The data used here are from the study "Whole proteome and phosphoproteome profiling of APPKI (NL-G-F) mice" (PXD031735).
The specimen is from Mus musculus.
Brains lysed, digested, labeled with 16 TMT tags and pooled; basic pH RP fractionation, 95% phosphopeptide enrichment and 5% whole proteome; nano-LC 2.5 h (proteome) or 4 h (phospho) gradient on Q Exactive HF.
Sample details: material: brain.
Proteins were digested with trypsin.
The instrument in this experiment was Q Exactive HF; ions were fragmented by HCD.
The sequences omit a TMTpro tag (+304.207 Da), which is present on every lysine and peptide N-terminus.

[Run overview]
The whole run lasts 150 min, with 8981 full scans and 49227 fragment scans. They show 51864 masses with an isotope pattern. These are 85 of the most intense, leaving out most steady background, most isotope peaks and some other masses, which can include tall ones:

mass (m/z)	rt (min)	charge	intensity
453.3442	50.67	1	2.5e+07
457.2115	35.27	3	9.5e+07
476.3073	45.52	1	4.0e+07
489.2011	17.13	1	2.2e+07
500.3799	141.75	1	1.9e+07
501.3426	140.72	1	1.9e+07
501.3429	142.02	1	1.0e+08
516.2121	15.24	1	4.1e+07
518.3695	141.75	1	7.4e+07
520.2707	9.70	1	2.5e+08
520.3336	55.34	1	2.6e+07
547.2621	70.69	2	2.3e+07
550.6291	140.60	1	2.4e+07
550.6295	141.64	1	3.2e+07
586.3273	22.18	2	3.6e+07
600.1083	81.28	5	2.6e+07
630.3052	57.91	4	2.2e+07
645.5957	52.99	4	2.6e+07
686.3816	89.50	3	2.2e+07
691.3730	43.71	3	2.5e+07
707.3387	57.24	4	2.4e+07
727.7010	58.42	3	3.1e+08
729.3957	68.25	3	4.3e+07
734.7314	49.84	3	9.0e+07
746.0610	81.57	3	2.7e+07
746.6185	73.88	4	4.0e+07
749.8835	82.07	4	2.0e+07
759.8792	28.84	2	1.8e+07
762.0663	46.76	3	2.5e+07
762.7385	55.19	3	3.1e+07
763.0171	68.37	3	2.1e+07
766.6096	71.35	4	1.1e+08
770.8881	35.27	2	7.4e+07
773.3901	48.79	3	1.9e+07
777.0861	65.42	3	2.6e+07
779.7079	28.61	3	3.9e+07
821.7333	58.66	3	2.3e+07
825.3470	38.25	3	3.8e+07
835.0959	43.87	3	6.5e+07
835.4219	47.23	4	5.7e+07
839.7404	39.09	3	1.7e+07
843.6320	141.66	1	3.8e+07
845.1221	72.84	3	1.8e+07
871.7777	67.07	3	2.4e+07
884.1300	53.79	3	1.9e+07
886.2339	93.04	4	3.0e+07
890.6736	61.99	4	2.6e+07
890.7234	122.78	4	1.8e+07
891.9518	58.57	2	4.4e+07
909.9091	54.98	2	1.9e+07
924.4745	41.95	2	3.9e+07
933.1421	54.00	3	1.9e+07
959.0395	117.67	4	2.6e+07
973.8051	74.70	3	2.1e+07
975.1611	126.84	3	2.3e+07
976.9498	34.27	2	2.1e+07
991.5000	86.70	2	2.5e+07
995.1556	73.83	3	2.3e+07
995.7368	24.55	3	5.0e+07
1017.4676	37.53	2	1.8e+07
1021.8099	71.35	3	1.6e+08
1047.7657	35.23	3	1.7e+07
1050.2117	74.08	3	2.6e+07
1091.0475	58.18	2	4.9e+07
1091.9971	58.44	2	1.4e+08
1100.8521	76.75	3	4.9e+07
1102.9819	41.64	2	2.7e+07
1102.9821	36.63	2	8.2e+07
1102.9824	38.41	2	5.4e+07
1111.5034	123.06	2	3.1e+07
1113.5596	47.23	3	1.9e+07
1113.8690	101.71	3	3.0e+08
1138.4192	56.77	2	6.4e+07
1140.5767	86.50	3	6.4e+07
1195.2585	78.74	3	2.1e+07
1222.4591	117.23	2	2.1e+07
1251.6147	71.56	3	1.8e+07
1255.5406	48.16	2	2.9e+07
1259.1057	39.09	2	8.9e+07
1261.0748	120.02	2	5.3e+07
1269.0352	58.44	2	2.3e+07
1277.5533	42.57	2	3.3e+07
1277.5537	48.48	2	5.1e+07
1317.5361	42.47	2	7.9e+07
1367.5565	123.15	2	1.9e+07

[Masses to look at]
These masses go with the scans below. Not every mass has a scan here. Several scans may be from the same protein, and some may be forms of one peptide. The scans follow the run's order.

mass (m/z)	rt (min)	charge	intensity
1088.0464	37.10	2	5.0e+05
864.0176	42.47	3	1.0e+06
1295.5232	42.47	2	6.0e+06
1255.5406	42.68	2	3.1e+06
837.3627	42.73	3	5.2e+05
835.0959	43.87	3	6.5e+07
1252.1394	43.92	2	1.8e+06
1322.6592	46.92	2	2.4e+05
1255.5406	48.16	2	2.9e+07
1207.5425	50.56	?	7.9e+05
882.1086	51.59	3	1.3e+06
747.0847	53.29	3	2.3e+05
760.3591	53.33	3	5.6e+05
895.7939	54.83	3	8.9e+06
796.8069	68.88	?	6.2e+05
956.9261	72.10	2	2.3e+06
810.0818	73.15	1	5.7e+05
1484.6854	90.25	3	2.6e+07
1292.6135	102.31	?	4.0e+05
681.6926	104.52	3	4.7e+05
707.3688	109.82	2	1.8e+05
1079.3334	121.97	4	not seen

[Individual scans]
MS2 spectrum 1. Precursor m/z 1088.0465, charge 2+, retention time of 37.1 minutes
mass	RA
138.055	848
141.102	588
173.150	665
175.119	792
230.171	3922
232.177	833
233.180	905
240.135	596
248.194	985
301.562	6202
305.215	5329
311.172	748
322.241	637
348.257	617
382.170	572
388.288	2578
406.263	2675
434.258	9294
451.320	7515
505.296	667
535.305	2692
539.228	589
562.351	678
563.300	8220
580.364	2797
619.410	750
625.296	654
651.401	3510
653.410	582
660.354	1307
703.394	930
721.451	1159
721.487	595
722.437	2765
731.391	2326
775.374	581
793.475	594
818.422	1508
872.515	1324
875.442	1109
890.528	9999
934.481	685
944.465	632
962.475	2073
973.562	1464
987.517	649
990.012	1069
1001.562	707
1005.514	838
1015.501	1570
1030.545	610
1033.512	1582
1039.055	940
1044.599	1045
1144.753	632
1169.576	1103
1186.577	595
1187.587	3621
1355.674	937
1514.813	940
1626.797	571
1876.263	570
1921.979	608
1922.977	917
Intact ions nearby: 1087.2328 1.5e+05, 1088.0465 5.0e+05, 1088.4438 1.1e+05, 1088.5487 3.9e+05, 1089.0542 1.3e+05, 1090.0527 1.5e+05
Possible peptides: {"EEPASGSAAT(ph)PAAAEK": 0.99}
Source protein: Myristoylated alanine-rich C-kinase substrate (Marcks, P26645)
Peak assignments: 890.528 [y6] | 434.258 [b1] | 563.300 [b2] | 451.320 [y1] | 305.215 [cleaved tag] | 1187.587 [b10-H3PO4] | 651.401 [y3] | 580.364 [y2] | 722.437 [y4] | 535.305 [a2] | 406.263 [a1] | 731.391 [b4] | 962.475 [b7] | 1033.512 [b8] | 1015.501 [b8-H2O] | 818.422 [b5] | 973.562 [y7-H3PO4] | 872.515 [y6-H2O] | 660.354 [b3] | 875.442 [b6] | 1044.599 [y8-H3PO4] | 1039.055 [parent-H3PO4^2] | 1514.813 [y14-H3PO4] | 1355.674 [b12-H3PO4] | 703.394 [a4] | 1005.514 [a8] | 311.172 [internal PAAA] | 934.481 [a7] | 562.351 [y2-H2O] | 944.465 [b7-H2O] | 240.135 [internal PAA] | 793.475 [y5] | 1626.797 [b15-H3PO4]

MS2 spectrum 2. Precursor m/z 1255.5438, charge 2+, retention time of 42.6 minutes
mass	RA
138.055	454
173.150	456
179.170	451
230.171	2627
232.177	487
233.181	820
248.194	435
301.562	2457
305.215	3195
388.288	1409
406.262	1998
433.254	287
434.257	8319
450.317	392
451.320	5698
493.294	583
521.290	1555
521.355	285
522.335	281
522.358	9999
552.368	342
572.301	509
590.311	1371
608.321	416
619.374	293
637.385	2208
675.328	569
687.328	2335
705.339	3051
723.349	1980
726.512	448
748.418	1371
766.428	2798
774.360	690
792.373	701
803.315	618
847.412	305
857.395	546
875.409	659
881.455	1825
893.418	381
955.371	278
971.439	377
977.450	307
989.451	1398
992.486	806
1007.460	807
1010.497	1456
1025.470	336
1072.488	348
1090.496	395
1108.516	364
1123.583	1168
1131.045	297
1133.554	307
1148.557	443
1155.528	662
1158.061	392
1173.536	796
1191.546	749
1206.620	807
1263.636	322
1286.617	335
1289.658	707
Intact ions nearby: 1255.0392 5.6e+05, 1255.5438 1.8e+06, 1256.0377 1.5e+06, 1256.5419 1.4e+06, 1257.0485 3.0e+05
Possible peptides: {"ESSDSTNT(ph)T(ph)IEDEDAK": 0.55, "ESSDS(ph)TNTT(ph)IEDEDAK": 0.25, "ESSDST(ph)NTT(ph)IEDEDAK": 0.10}
Source protein: Calcium/calmodulin-dependent protein kinase type II subunit beta (Camk2b, P28652)
Peak assignments for the leading candidate: 522.358 [y2] | 434.257 [b1] | 451.320 [y1] | 305.215 [cleaved tag] | 705.339 [b4-H2O] | 766.428 [y4] | 637.385 [y3] | 406.262 [a1] | 723.349 [b4] | 881.455 [y5] | 521.290 [b2] | 1010.497 [y6] | 590.311 [b3-H2O] | 748.418 [y4-H2O] | 1123.583 [y7] | 1007.460 [b7-H2O] | 1206.620 [y8-H3PO4] | 992.486 [y6-H2O] | 792.373 [b5-H2O] | 493.294 [a2] | 608.321 [b3] | 893.418 [b6-H2O] | 1108.516 [b8-H3PO4] | 1025.470 [b7] | 619.374 [y3-H2O]

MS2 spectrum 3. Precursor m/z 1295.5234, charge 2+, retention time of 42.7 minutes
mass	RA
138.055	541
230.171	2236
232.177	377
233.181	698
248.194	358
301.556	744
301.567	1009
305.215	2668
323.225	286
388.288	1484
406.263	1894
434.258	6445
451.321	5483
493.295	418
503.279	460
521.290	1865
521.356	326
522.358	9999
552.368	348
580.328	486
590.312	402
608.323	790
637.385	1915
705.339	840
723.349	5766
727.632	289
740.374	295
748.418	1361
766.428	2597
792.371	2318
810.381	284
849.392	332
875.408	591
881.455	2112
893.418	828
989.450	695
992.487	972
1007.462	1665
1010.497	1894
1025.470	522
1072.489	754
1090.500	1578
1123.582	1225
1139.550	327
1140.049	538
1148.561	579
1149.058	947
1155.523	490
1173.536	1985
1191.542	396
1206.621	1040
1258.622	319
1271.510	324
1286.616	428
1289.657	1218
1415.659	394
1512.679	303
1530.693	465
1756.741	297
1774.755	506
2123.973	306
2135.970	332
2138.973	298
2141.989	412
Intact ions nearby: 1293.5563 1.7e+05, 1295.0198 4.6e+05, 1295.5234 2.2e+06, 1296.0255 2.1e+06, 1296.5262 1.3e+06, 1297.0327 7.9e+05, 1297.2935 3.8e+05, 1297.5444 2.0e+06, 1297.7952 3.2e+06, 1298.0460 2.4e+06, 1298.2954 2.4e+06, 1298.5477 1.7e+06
Possible peptides: {"ESSDST(ph)NT(ph)T(ph)IEDEDAK": 0.90}
Source protein: Calcium/calmodulin-dependent protein kinase type II subunit beta (Camk2b, P28652)
Peak assignments: 522.358 [y2] | 434.258 [b1] | 723.349 [b4] | 451.321 [y1] | 305.215 [cleaved tag] | 766.428 [y4] | 792.371 [b5-H2O] | 881.455 [y5] | 637.385 [y3] | 406.263 [a1] | 1010.497 [y6] | 521.290 [b2] | 1007.462 [b7-H3PO4] | 748.418 [y4-H2O] | 1123.582 [y7] | 1206.621 [y8-H3PO4] | 992.487 [y6-H2O] | 705.339 [b4-H2O] | 893.418 [b6-H3PO4] | 608.323 [b3] | 580.328 [a3] | 503.279 [b2-H2O] | 493.295 [a2] | 590.312 [b3-H2O] | 810.381 [b5]

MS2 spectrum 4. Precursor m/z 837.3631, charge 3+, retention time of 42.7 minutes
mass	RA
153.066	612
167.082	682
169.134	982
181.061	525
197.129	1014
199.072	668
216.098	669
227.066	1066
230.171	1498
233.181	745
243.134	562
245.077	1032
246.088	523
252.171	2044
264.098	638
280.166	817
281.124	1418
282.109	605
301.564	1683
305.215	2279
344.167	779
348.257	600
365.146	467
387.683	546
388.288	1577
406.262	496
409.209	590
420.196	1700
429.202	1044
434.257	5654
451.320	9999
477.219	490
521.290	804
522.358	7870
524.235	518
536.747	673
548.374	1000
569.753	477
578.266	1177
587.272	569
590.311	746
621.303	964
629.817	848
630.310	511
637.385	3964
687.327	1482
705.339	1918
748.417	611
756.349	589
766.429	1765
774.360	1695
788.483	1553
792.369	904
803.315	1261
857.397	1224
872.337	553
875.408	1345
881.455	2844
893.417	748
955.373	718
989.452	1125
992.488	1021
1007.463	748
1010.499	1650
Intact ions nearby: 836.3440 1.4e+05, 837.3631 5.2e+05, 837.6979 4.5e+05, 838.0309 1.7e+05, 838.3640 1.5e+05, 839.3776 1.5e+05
Relative to scan 3, this peptide measures about 79.96 Da lighter. The peaks in common include scan 3's b1, b2, y1, y2, y3, y4, y5 and y6.
Possible peptides: {"ESS(ph)DSTNT(ph)TIEDEDAK": 0.55, "ESS(ph)DSTNTT(ph)IEDEDAK": 0.35}
Source protein: Calcium/calmodulin-dependent protein kinase type II subunit beta (Camk2b, P28652)
Peak assignments for the leading candidate: 451.320 [y1] | 522.358 [y2] | 434.257 [b1] | 637.385 [y3] | 881.455 [y5] | 305.215 [cleaved tag] | 705.339 [b4-H3PO4] | 766.429 [y4] | 1010.499 [y6] | 803.315 [b4] | 227.066 [internal ED-H2O] | 245.077 [internal ED] | 992.488 [y6-H2O] | 792.369 [b5-H3PO4] | 521.290 [b2] | 893.417 [b6-H3PO4] | 1007.463 [b7-H3PO4] | 590.311 [b3-H3PO4] | 216.098 [internal TN] | 748.417 [y4-H2O] | 243.134 [internal IE] | 872.337 [b5-H2O] | 406.262 [a1]

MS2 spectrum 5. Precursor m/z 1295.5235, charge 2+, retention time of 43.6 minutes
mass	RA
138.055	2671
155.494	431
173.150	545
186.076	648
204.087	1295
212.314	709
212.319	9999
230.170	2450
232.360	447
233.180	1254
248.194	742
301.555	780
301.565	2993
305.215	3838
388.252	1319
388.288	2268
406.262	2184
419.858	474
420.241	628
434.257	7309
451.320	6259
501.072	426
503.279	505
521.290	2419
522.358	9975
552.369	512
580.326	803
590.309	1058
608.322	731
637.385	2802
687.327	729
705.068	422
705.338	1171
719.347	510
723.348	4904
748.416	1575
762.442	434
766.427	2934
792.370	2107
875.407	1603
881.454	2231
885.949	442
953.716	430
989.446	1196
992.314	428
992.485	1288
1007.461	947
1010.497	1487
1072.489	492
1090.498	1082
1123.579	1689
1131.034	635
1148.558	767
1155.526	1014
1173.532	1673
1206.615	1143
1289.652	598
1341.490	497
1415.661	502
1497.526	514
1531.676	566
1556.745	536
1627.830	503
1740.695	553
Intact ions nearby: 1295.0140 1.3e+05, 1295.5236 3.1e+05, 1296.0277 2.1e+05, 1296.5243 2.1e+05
Same precursor as scan 3. A modification may sit on another residue here, which would move the fragments between the two sites. Recurring here: scan 3's b4, y1, y2, y3, y4, y5, y6 and y7.
Possible peptides: {"ESSDS(ph)TNT(ph)T(ph)IEDEDAK": 0.60, "ESSDST(ph)NT(ph)T(ph)IEDEDAK": 0.25, "ESSDS(ph)T(ph)NTT(ph)IEDEDAK": 0.05}
Source protein: Calcium/calmodulin-dependent protein kinase type II subunit beta (Camk2b, P28652)
Peak assignments for the leading candidate: 522.358 [y2] | 434.257 [b1] | 451.320 [y1] | 723.348 [b4] | 305.215 [cleaved tag] | 766.427 [y4] | 637.385 [y3] | 521.290 [b2] | 881.454 [y5] | 406.262 [a1] | 792.370 [b5-H3PO4] | 1123.579 [y7] | 748.416 [y4-H2O] | 1010.497 [y6] | 992.485 [y6-H2O] | 705.338 [b4-H2O] | 1206.615 [y8-H3PO4] | 590.309 [b3-H2O] | 1007.461 [b7-H3PO4] | 580.326 [a3] | 608.322 [b3] | 503.279 [b2-H2O]

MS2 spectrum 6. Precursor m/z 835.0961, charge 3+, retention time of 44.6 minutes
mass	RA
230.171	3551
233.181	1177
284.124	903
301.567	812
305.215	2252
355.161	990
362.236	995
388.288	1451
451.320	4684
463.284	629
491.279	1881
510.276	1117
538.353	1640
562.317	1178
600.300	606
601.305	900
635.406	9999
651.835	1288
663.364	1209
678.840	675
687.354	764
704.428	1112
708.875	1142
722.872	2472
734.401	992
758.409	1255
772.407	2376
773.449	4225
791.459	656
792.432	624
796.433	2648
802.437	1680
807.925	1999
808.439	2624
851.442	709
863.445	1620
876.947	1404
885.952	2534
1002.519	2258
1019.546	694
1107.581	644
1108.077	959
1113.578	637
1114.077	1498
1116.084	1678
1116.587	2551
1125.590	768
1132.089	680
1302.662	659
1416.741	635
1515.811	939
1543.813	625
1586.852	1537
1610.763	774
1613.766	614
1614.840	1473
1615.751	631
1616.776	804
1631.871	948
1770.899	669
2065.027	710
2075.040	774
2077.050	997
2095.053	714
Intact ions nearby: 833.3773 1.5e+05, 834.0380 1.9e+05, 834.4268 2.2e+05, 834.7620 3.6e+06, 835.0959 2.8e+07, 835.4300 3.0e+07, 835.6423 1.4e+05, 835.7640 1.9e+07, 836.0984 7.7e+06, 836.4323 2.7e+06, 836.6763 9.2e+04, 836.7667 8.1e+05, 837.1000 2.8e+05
Possible peptides: {"GEATAERPGEAAVASS(ph)PSK": 0.98}
Source protein: Myristoylated alanine-rich C-kinase substrate (Marcks, P26645)
Peak assignments: 635.406 [y3] | 451.320 [y1] | 885.952 [b16-H3PO4^2] | 722.872 [b12^2] | 772.407 [b13^2] | 1002.519 [b7-NH3] | 305.215 [cleaved tag] | 807.925 [b14^2] | 491.279 [b2] | 802.437 [parent-H3PO4^3] | 538.353 [y2] | 863.445 [b6] | 1586.852 [a14] | 1614.840 [b14] | 651.835 [b10^2] | 663.364 [b4] | 562.317 [b3] | 510.276 [b7^2] | 704.428 [y4-H3PO4] | 362.236 [b1] | 734.401 [b5] | 355.161 [internal PGEA] | 1515.811 [a13] | 284.124 [internal PGE] | 687.354 [b11^2] | 851.442 [b15^2] | 1019.546 [b7] | 678.840 [b11-NH3^2] | 1770.899 [b16-H3PO4] | 1302.662 [b10] | 791.459 [y5-H3PO4] | 463.284 [a2] | 1543.813 [b13]

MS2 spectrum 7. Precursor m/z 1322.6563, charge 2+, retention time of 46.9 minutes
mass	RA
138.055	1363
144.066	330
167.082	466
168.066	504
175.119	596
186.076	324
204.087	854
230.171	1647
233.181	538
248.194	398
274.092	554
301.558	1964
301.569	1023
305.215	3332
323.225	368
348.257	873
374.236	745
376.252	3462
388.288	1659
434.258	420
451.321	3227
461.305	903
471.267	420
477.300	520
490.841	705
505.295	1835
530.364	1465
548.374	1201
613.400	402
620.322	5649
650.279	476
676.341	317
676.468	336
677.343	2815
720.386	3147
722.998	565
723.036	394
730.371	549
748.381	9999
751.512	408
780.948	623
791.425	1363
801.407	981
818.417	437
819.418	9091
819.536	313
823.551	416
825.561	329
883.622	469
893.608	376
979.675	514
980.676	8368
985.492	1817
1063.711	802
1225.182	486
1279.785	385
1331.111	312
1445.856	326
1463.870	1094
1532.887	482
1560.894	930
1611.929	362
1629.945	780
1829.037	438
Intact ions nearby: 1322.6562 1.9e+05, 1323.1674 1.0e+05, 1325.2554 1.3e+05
Possible peptides: {"AEDGAAPS(ph)PSSET(ph)PKK": 0.95}
Source protein: Myristoylated alanine-rich C-kinase substrate (Marcks, P26645)
Peak assignments: 748.381 [b5] | 819.418 [b6] | 980.676 [y3] | 620.322 [b3] | 376.252 [b1] | 305.215 [cleaved tag] | 451.321 [y1] | 720.386 [a5] | 677.343 [b4] | 505.295 [b2] | 985.492 [b8-H3PO4] | 530.364 [internal PK] | 791.425 [a6] | 1463.870 [y8-H3PO4] | 801.407 [b6-H2O] | 348.257 [a1] | 1063.711 [y4-H3PO4] | 730.371 [b5-H2O] | 477.300 [a2] | 883.622 [y2] | 1279.785 [y6-H3PO4]

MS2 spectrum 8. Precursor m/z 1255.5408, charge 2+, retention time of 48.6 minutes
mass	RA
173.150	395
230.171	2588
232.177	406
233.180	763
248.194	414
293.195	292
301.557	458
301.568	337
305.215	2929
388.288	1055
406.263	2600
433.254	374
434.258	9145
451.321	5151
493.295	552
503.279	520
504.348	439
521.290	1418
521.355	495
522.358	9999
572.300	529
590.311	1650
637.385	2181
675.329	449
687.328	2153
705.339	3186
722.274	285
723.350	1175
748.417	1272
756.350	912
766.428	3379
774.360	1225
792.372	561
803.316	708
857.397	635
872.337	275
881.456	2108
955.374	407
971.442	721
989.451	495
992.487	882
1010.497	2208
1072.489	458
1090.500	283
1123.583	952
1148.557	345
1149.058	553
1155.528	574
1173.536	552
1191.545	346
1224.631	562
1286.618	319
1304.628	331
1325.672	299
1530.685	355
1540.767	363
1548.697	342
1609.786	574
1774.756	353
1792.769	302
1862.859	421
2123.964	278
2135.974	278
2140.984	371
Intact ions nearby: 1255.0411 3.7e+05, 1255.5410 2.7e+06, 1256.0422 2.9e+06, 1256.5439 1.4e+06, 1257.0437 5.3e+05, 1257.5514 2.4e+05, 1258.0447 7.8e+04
Against scan 3, this peptide measures about 79.97 Da lighter. Recurring here: scan 3's b2, y1, y2, y3, y4, y5, y6 and y7.
Possible peptides: {"ESS(ph)DST(ph)NTTIEDEDAK": 0.50, "ESS(ph)DS(ph)TNTTIEDEDAK": 0.35}
Source protein: Calcium/calmodulin-dependent protein kinase type II subunit beta (Camk2b, P28652)
Peak assignments for the leading candidate: 522.358 [y2] | 434.258 [b1] | 451.321 [y1] | 766.428 [y4] | 705.339 [b4-H3PO4] | 305.215 [cleaved tag] | 406.263 [a1] | 1010.497 [y6] | 637.385 [y3] | 881.456 [y5] | 590.311 [b3-H3PO4] | 521.290 [b2] | 748.417 [y4-H2O] | 1123.583 [y7] | 992.487 [y6-H2O] | 803.316 [b4] | 1609.786 [y12-H3PO4] | 1224.631 [y8] | 792.372 [b5-H3PO4] | 493.295 [a2] | 503.279 [b2-H2O] | 504.348 [y2-H2O] | 1325.672 [y9] | 872.337 [b5-H2O]

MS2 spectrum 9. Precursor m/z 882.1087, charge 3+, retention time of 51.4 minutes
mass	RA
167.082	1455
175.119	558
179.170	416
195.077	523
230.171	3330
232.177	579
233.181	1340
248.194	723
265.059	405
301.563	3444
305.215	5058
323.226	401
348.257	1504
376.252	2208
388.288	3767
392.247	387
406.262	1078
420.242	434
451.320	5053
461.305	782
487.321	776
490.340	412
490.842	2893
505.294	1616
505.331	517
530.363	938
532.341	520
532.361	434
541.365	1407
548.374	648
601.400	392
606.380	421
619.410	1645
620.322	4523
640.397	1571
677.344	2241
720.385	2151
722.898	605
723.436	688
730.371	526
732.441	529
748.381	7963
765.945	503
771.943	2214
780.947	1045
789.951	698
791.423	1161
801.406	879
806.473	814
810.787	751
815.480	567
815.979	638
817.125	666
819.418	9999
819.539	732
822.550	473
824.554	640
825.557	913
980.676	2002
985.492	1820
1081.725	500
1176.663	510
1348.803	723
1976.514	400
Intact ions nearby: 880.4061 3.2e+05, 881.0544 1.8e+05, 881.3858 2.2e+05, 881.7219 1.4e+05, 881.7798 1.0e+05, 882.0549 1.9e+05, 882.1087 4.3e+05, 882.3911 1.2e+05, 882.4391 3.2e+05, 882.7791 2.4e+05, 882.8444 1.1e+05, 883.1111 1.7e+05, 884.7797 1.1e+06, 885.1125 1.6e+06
The same neutral mass as scan 7, at another charge, but 5 min later. A modification may sit on another residue here, which would move the fragments between the two sites. Shared peaks include scan 7's b1, b2, b3, b4, b5, b6, y1 and y3.
Possible peptides: {"AEDGAAPS(ph)PSS(ph)ETPKK": 0.75, "AEDGAAPS(ph)PSSET(ph)PKK": 0.10, "AEDGAAPS(ph)PS(ph)SETPKK": 0.10}
Source protein: Myristoylated alanine-rich C-kinase substrate (Marcks, P26645)
Peak assignments for the leading candidate: 819.418 [b6] | 748.381 [b5] | 305.215 [cleaved tag] | 451.320 [y1] | 620.322 [b3] | 490.842 [y3^2] | 677.344 [b4] | 376.252 [b1] | 720.385 [a5] | 980.676 [y3] | 985.492 [b8-H3PO4] | 505.294 [b2] | 640.397 [y6-H3PO4^2] | 348.257 [a1] | 541.365 [y4^2] | 791.423 [a6] | 530.363 [internal PK] | 801.406 [b6-H2O] | 732.441 [y8-H3PO4^2] | 730.371 [b5-H2O] | 1081.725 [y4] | 532.361 [y4-H2O^2] | 265.059 [internal PS(ph)]

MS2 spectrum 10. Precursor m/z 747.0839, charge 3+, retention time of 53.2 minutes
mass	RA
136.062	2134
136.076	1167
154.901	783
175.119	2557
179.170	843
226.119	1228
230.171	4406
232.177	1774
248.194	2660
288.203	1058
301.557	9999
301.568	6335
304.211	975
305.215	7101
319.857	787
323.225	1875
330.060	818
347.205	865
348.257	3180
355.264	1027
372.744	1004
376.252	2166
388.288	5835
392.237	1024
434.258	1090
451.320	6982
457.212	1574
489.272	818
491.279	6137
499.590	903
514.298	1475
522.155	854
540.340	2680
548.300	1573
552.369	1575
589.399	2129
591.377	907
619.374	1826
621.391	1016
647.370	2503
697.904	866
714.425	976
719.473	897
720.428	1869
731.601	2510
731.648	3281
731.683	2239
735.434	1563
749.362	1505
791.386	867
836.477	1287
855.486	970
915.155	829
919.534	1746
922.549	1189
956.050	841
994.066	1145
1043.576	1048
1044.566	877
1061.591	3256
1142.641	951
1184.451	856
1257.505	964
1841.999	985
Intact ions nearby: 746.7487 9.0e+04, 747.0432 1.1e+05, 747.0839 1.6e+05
Possible peptides: {"ADGVKPQTNS(ph)TK at M+1": 0.95}
Source protein: Calcium/calmodulin-dependent protein kinase type II subunit beta (Camk2b, P28652)
Peak assignments: 305.215 [cleaved tag] | 451.320 [y1] | 491.279 [b2] | 1061.591 [y7-H3PO4] | 348.257 [a1] | 540.340 [b5^2] | 647.370 [b4] | 376.252 [b1] | 589.399 [internal GVK] | 619.374 [a4] | 552.369 [y2] | 548.300 [b3] | 735.434 [y4-H3PO4] | 836.477 [y5-H3PO4] | 621.391 [y3-H3PO4]

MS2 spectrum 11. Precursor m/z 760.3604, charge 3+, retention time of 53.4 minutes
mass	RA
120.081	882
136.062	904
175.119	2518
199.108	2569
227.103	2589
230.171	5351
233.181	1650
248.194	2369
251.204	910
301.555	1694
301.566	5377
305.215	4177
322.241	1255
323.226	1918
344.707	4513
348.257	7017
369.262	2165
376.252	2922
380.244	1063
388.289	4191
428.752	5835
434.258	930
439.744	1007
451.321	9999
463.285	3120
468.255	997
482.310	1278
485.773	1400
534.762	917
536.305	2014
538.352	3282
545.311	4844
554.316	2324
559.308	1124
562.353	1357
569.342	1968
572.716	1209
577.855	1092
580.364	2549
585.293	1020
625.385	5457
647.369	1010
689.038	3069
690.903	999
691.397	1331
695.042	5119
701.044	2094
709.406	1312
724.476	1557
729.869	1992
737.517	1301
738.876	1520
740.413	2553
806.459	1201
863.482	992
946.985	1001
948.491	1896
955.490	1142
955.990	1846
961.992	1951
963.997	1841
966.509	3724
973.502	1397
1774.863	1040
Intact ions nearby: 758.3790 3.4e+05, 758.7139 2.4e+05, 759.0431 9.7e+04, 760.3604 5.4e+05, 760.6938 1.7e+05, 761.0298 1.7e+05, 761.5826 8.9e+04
Possible peptides: {"ASS(ph)RVS(ph)GGFPEDSSK": 0.95}
Source protein: Syntaxin-7 (Stx7, O70439)
Peak assignments: 451.321 [y1] | 348.257 [a1] | 625.385 [y3] | 344.707 [b4-H3PO4^2] | 305.215 [cleaved tag] | 966.509 [y6] | 538.352 [y2] | 463.285 [b2] | 376.252 [b1] | 740.413 [y4] | 948.491 [y6-H2O] | 534.762 [b8-H3PO4^2] | 120.081 [imm(F)]

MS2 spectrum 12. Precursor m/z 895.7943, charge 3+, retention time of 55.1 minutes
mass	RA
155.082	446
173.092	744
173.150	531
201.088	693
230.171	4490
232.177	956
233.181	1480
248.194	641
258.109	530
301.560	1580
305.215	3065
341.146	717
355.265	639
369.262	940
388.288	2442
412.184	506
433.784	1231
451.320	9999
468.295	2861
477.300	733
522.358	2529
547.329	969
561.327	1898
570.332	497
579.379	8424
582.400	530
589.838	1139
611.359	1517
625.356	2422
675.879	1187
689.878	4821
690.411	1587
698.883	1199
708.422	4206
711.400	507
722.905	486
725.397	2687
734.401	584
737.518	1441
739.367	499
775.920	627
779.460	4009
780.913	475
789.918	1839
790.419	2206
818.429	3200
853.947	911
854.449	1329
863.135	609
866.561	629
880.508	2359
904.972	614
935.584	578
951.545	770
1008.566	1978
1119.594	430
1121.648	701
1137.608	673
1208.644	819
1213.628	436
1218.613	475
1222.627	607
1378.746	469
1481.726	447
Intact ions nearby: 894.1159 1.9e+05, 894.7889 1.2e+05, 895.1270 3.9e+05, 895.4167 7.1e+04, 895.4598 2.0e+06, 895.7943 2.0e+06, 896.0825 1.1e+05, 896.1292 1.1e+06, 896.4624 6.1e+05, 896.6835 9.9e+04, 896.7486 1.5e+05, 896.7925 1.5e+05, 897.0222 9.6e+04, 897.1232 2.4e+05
Possible peptides: {"KES(ph)GEGAEAEGATAEGAK at M+1": 0.99}
Source protein: Myristoylated alanine-rich C-kinase substrate (Marcks, P26645)
Peak assignments: 451.320 [y1] | 579.379 [y3] | 689.878 [b8-H3PO4^2] | 708.422 [y4] | 779.460 [y5] | 818.429 [b11-H3PO4^2] | 305.215 [cleaved tag] | 468.295 [b3-H3PO4^2] | 725.397 [b9-H3PO4^2] | 522.358 [y2] | 625.356 [b7-H3PO4^2] | 880.508 [y6] | 790.419 [b10-H3PO4^2 isotope] | 1008.566 [y8] | 561.327 [b5-H3PO4^2] | 789.918 [b10-H3PO4^2] | 690.411 [y4-H2O] | 737.518 [b1] | 854.449 [b12-H3PO4^2 isotope] | 433.784 [b2^2] | 589.838 [b6-H3PO4^2] | 369.262 [b1^2] | 853.947 [b12-H3PO4^2] | 1208.644 [y10] | 951.545 [y7] | 173.092 [internal AT] | 1121.648 [b5-H3PO4] | 201.088 [internal AE] | 1137.608 [y9] | 866.561 [b2] | 935.584 [b3-H3PO4] | 258.109 [internal EGA] | 1378.746 [b8-H3PO4] | 155.082 [internal AT-H2O] | 1119.594 [y9-H2O]

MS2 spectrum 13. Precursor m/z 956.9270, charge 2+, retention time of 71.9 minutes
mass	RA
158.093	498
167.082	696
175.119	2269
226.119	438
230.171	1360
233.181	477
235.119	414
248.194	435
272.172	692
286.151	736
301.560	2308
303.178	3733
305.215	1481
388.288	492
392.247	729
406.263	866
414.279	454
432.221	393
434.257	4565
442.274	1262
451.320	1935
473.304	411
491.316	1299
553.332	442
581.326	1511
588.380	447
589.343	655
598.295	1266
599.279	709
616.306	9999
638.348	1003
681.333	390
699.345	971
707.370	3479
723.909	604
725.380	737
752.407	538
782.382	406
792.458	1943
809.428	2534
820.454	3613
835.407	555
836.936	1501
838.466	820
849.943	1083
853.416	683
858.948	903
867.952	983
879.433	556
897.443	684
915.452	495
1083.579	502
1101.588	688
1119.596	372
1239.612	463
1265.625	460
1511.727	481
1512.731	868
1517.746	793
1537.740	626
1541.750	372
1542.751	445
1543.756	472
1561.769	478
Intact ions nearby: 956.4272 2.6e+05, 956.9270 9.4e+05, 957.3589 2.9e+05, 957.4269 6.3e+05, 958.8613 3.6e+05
Possible peptides: {"EFGSLPT(ph)T(ph)PSEQR": 0.80, "EFGS(ph)LPTT(ph)PSEQR": 0.15}
Source protein: Syntaxin-7 (Stx7, O70439)
Peak assignments for the leading candidate: 616.306 [y5] | 434.257 [b1] | 303.178 [y2] | 820.454 [b5-H2O] | 707.370 [b4-H2O] | 175.119 [y1] | 581.326 [b2] | 305.215 [cleaved tag] | 598.295 [y5-H2O] | 638.348 [b3] | 699.345 [y6-H3PO4] | 406.263 [a1] | 838.466 [b5] | 725.380 [b4] | 286.151 [y2-NH3] | 599.279 [y5-NH3] | 158.093 [y1-NH3] | 553.332 [a2] | 432.221 [y3]

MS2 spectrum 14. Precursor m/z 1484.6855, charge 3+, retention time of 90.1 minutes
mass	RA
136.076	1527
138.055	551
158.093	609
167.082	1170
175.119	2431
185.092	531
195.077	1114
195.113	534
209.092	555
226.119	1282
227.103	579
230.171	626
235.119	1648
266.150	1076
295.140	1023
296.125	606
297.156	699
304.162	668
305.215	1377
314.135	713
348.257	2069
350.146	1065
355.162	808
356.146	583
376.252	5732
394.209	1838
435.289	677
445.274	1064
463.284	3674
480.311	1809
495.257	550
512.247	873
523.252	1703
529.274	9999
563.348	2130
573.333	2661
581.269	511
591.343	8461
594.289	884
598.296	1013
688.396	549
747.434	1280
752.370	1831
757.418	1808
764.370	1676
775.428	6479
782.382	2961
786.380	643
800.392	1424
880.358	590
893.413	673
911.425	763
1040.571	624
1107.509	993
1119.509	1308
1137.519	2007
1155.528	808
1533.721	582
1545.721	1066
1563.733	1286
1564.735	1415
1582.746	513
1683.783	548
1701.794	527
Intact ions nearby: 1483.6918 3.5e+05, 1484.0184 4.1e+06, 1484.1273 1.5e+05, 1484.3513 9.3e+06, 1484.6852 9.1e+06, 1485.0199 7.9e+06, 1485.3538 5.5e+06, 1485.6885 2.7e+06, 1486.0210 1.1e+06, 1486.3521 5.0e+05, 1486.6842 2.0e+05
Possible peptides: unknown

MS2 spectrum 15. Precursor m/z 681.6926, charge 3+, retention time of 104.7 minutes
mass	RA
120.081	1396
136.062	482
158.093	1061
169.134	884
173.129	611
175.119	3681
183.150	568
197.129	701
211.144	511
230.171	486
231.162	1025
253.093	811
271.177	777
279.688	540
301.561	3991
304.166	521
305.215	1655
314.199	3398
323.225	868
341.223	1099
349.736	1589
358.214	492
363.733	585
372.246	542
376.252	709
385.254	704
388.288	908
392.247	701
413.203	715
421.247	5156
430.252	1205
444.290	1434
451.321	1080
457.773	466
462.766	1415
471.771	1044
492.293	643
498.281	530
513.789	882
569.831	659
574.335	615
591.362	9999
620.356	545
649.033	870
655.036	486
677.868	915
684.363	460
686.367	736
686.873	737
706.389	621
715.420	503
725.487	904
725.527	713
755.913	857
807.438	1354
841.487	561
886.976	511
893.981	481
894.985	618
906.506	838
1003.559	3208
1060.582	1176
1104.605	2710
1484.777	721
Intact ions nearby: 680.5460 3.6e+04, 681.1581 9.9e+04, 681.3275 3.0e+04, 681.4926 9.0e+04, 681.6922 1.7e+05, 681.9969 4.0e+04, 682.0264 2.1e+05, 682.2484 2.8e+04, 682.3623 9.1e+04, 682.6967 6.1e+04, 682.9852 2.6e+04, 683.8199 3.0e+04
Possible peptides: {"RPS(ph)VDTPVTDVGFLR": 0.99}
Source protein: Brain-enriched guanylate kinase-associated protein (Begain, Q68EF6)
Peak assignments: 591.362 [y5] | 421.247 [b5-H3PO4^2] | 175.119 [y1] | 314.199 [b3-H3PO4^2] | 1003.559 [y9] | 1104.605 [y10] | 305.215 [cleaved tag] | 120.081 [imm(F)] | 807.438 [y7] | 158.093 [y1-NH3] | 471.771 [b6-H3PO4^2] | 231.162 [b1^2] | 677.868 [b10-H3PO4^2] | 169.134 [internal PV-CO] | 649.033 [parent-H3PO4^3] | 755.913 [b12-H3PO4^2] | 906.506 [y8] | 271.177 [y2-NH3] | 1484.777 [y14-H3PO4] | 413.203 [internal VDTP] | 197.129 [internal PV] | 569.831 [b8-H3PO4^2] | 492.293 [y4] | 706.389 [y6] | 574.335 [y5-NH3] | 363.733 [b4-H3PO4^2] | 841.487 [b5-H3PO4] | 620.356 [b9-H3PO4^2] | 279.688 [b2^2] | 304.166 [internal VGF]

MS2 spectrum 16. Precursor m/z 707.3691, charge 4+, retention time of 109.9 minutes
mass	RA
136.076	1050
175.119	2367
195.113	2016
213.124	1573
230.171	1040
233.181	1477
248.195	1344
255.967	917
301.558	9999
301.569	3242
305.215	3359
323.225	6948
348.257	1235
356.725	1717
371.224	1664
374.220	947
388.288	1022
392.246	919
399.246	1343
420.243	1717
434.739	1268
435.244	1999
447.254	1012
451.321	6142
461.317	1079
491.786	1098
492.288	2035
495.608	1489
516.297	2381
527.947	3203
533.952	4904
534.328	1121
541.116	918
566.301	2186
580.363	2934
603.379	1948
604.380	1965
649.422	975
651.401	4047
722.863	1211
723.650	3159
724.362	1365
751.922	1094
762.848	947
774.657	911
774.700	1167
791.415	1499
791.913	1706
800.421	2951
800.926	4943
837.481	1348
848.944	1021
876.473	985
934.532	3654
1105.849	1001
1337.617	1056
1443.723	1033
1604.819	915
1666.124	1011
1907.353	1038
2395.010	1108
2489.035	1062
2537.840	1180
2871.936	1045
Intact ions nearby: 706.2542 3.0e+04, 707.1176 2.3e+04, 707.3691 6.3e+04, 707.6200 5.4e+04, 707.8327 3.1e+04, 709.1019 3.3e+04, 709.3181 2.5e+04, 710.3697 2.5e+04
Possible peptides: {"SSSS(ph)SVRAKWLS(ph)MAEK": 0.25, "SSSSS(ph)VRAKWLS(ph)MAEK": 0.20, "SSSS(ph)S(ph)VRAKWLSMAEK": 0.10, "SS(ph)SSSVRAKWLS(ph)MAEK": 0.05}
Source protein: Phospholipid phosphatase-related protein type 3 (Plppr3, A0A0R3P9D0), if the peptide is right
Peak assignments for the leading candidate: 451.321 [y1] | 651.401 [y3] | 305.215 [cleaved tag] | 580.363 [y2] | 876.473 [y9^2] | 392.246 [b1]

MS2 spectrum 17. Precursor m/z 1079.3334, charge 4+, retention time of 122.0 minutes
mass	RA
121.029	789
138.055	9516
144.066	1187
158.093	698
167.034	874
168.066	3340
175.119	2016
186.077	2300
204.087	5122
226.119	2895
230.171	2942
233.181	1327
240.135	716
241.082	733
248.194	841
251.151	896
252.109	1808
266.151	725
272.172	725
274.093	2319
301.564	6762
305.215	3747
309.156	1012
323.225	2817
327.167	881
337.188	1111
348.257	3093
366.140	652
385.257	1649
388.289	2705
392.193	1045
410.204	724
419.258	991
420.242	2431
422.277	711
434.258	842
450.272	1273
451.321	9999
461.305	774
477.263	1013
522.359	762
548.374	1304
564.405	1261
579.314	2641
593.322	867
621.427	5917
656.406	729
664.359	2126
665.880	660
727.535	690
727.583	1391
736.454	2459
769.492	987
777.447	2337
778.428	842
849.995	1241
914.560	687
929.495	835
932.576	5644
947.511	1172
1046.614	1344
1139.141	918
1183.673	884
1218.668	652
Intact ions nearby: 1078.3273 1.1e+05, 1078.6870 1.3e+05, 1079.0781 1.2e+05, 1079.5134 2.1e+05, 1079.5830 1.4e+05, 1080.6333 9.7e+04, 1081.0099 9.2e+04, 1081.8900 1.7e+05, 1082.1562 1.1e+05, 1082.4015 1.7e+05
Possible peptides: {"NSSAITS(ph)PKGS(ph)LPPAALEPQTTVIHNPVDGIK at M+2": 0.30, "NSSAITS(ph)PKGSLPPAALEPQTT(ph)VIHNPVDGIK at M+2": 0.20, "NSSAITS(ph)PKGSLPPAALEPQT(ph)TVIHNPVDGIK at M+2": 0.20, "NSSAIT(ph)SPKGS(ph)LPPAALEPQTTVIHNPVDGIK at M+2": 0.05}
Source protein: Calcium/calmodulin-dependent protein kinase type II subunit beta (Camk2b, P28652), if the peptide is right
Peak assignments for the leading candidate: 451.321 [y1] | 621.427 [y3] | 932.576 [y6] | 305.215 [cleaved tag] | 579.314 [internal PPAALE] | 736.454 [y4] | 777.447 [b5] | 664.359 [b4] | 1046.614 [y7] | 450.272 [internal PPAAL] | 564.405 [y2] | 947.511 [b7-H3PO4] | 337.188 [internal PPAA] | 309.156 [internal PQT-H2O] | 419.258 [b1] | 1183.673 [y8] | 327.167 [internal PQT] | 593.322 [b3] | 266.151 [internal PPA] | 240.135 [internal PAA] | 914.560 [y6-H2O]

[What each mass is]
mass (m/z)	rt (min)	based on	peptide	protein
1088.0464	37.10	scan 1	EEPASGSAAT(ph)PAAAEK	Marcks
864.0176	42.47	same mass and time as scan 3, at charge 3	ESSDST(ph)NT(ph)T(ph)IEDEDAK	Camk2b
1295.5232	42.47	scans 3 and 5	ESSDST(ph)NT(ph)T(ph)IEDEDAK	Camk2b
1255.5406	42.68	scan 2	ESSDSTNT(ph)T(ph)IEDEDAK (site uncertain)	Camk2b
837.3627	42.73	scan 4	ESS(ph)DSTNT(ph)TIEDEDAK (site uncertain)	Camk2b
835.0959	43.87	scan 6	GEATAERPGEAAVASS(ph)PSK	Marcks
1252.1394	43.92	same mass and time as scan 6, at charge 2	GEATAERPGEAAVASS(ph)PSK	Marcks
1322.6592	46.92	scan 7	AEDGAAPS(ph)PSSET(ph)PKK	Marcks
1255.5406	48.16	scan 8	ESS(ph)DST(ph)NTTIEDEDAK (site uncertain)	Camk2b
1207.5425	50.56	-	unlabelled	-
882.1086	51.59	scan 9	AEDGAAPS(ph)PSS(ph)ETPKK (site uncertain)	Marcks
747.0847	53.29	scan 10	ADGVKPQTNS(ph)TK at M+1	Camk2b
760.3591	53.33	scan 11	ASS(ph)RVS(ph)GGFPEDSSK	Stx7
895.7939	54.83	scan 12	KES(ph)GEGAEAEGATAEGAK at M+1	Marcks
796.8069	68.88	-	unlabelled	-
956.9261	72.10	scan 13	EFGSLPT(ph)T(ph)PSEQR (site uncertain)	Stx7
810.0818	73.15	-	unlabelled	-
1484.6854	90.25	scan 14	unlabelled	-
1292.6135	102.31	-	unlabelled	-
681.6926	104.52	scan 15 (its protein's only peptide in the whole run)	RPS(ph)VDTPVTDVGFLR	Begain (rests on one peptide)
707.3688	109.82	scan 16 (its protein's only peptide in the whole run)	SSSS(ph)SVRAKWLS(ph)MAEK (only a guess)	Plppr3, if the peptide is right (rests on one peptide)
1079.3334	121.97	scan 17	NSSAITS(ph)PKGS(ph)LPPAALEPQTTVIHNPVDGIK at M+2 (only a guess)	Camk2b, if the peptide is right

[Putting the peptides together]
- Scans 1, 6, 7, 9 and 12: 4 peptides of Myristoylated alanine-rich C-kinase substrate (Marcks, P26645). These scans cover residues 12-30, 70-85, 131-146 and 169-186 of its 309 residues.
- Scans 2, 3, 4, 5, 8 and 10: 2 peptides of Calcium/calmodulin-dependent protein kinase type II subunit beta (Camk2b, P28652). These scans cover residues 349-360 and 393-408 of its 542 residues. Scan 17 may belong here too.
- Scans 11 and 13: 2 peptides of Syntaxin-7 (Stx7, O70439). These scans cover residues 72-84 and 124-138 of its 261 residues.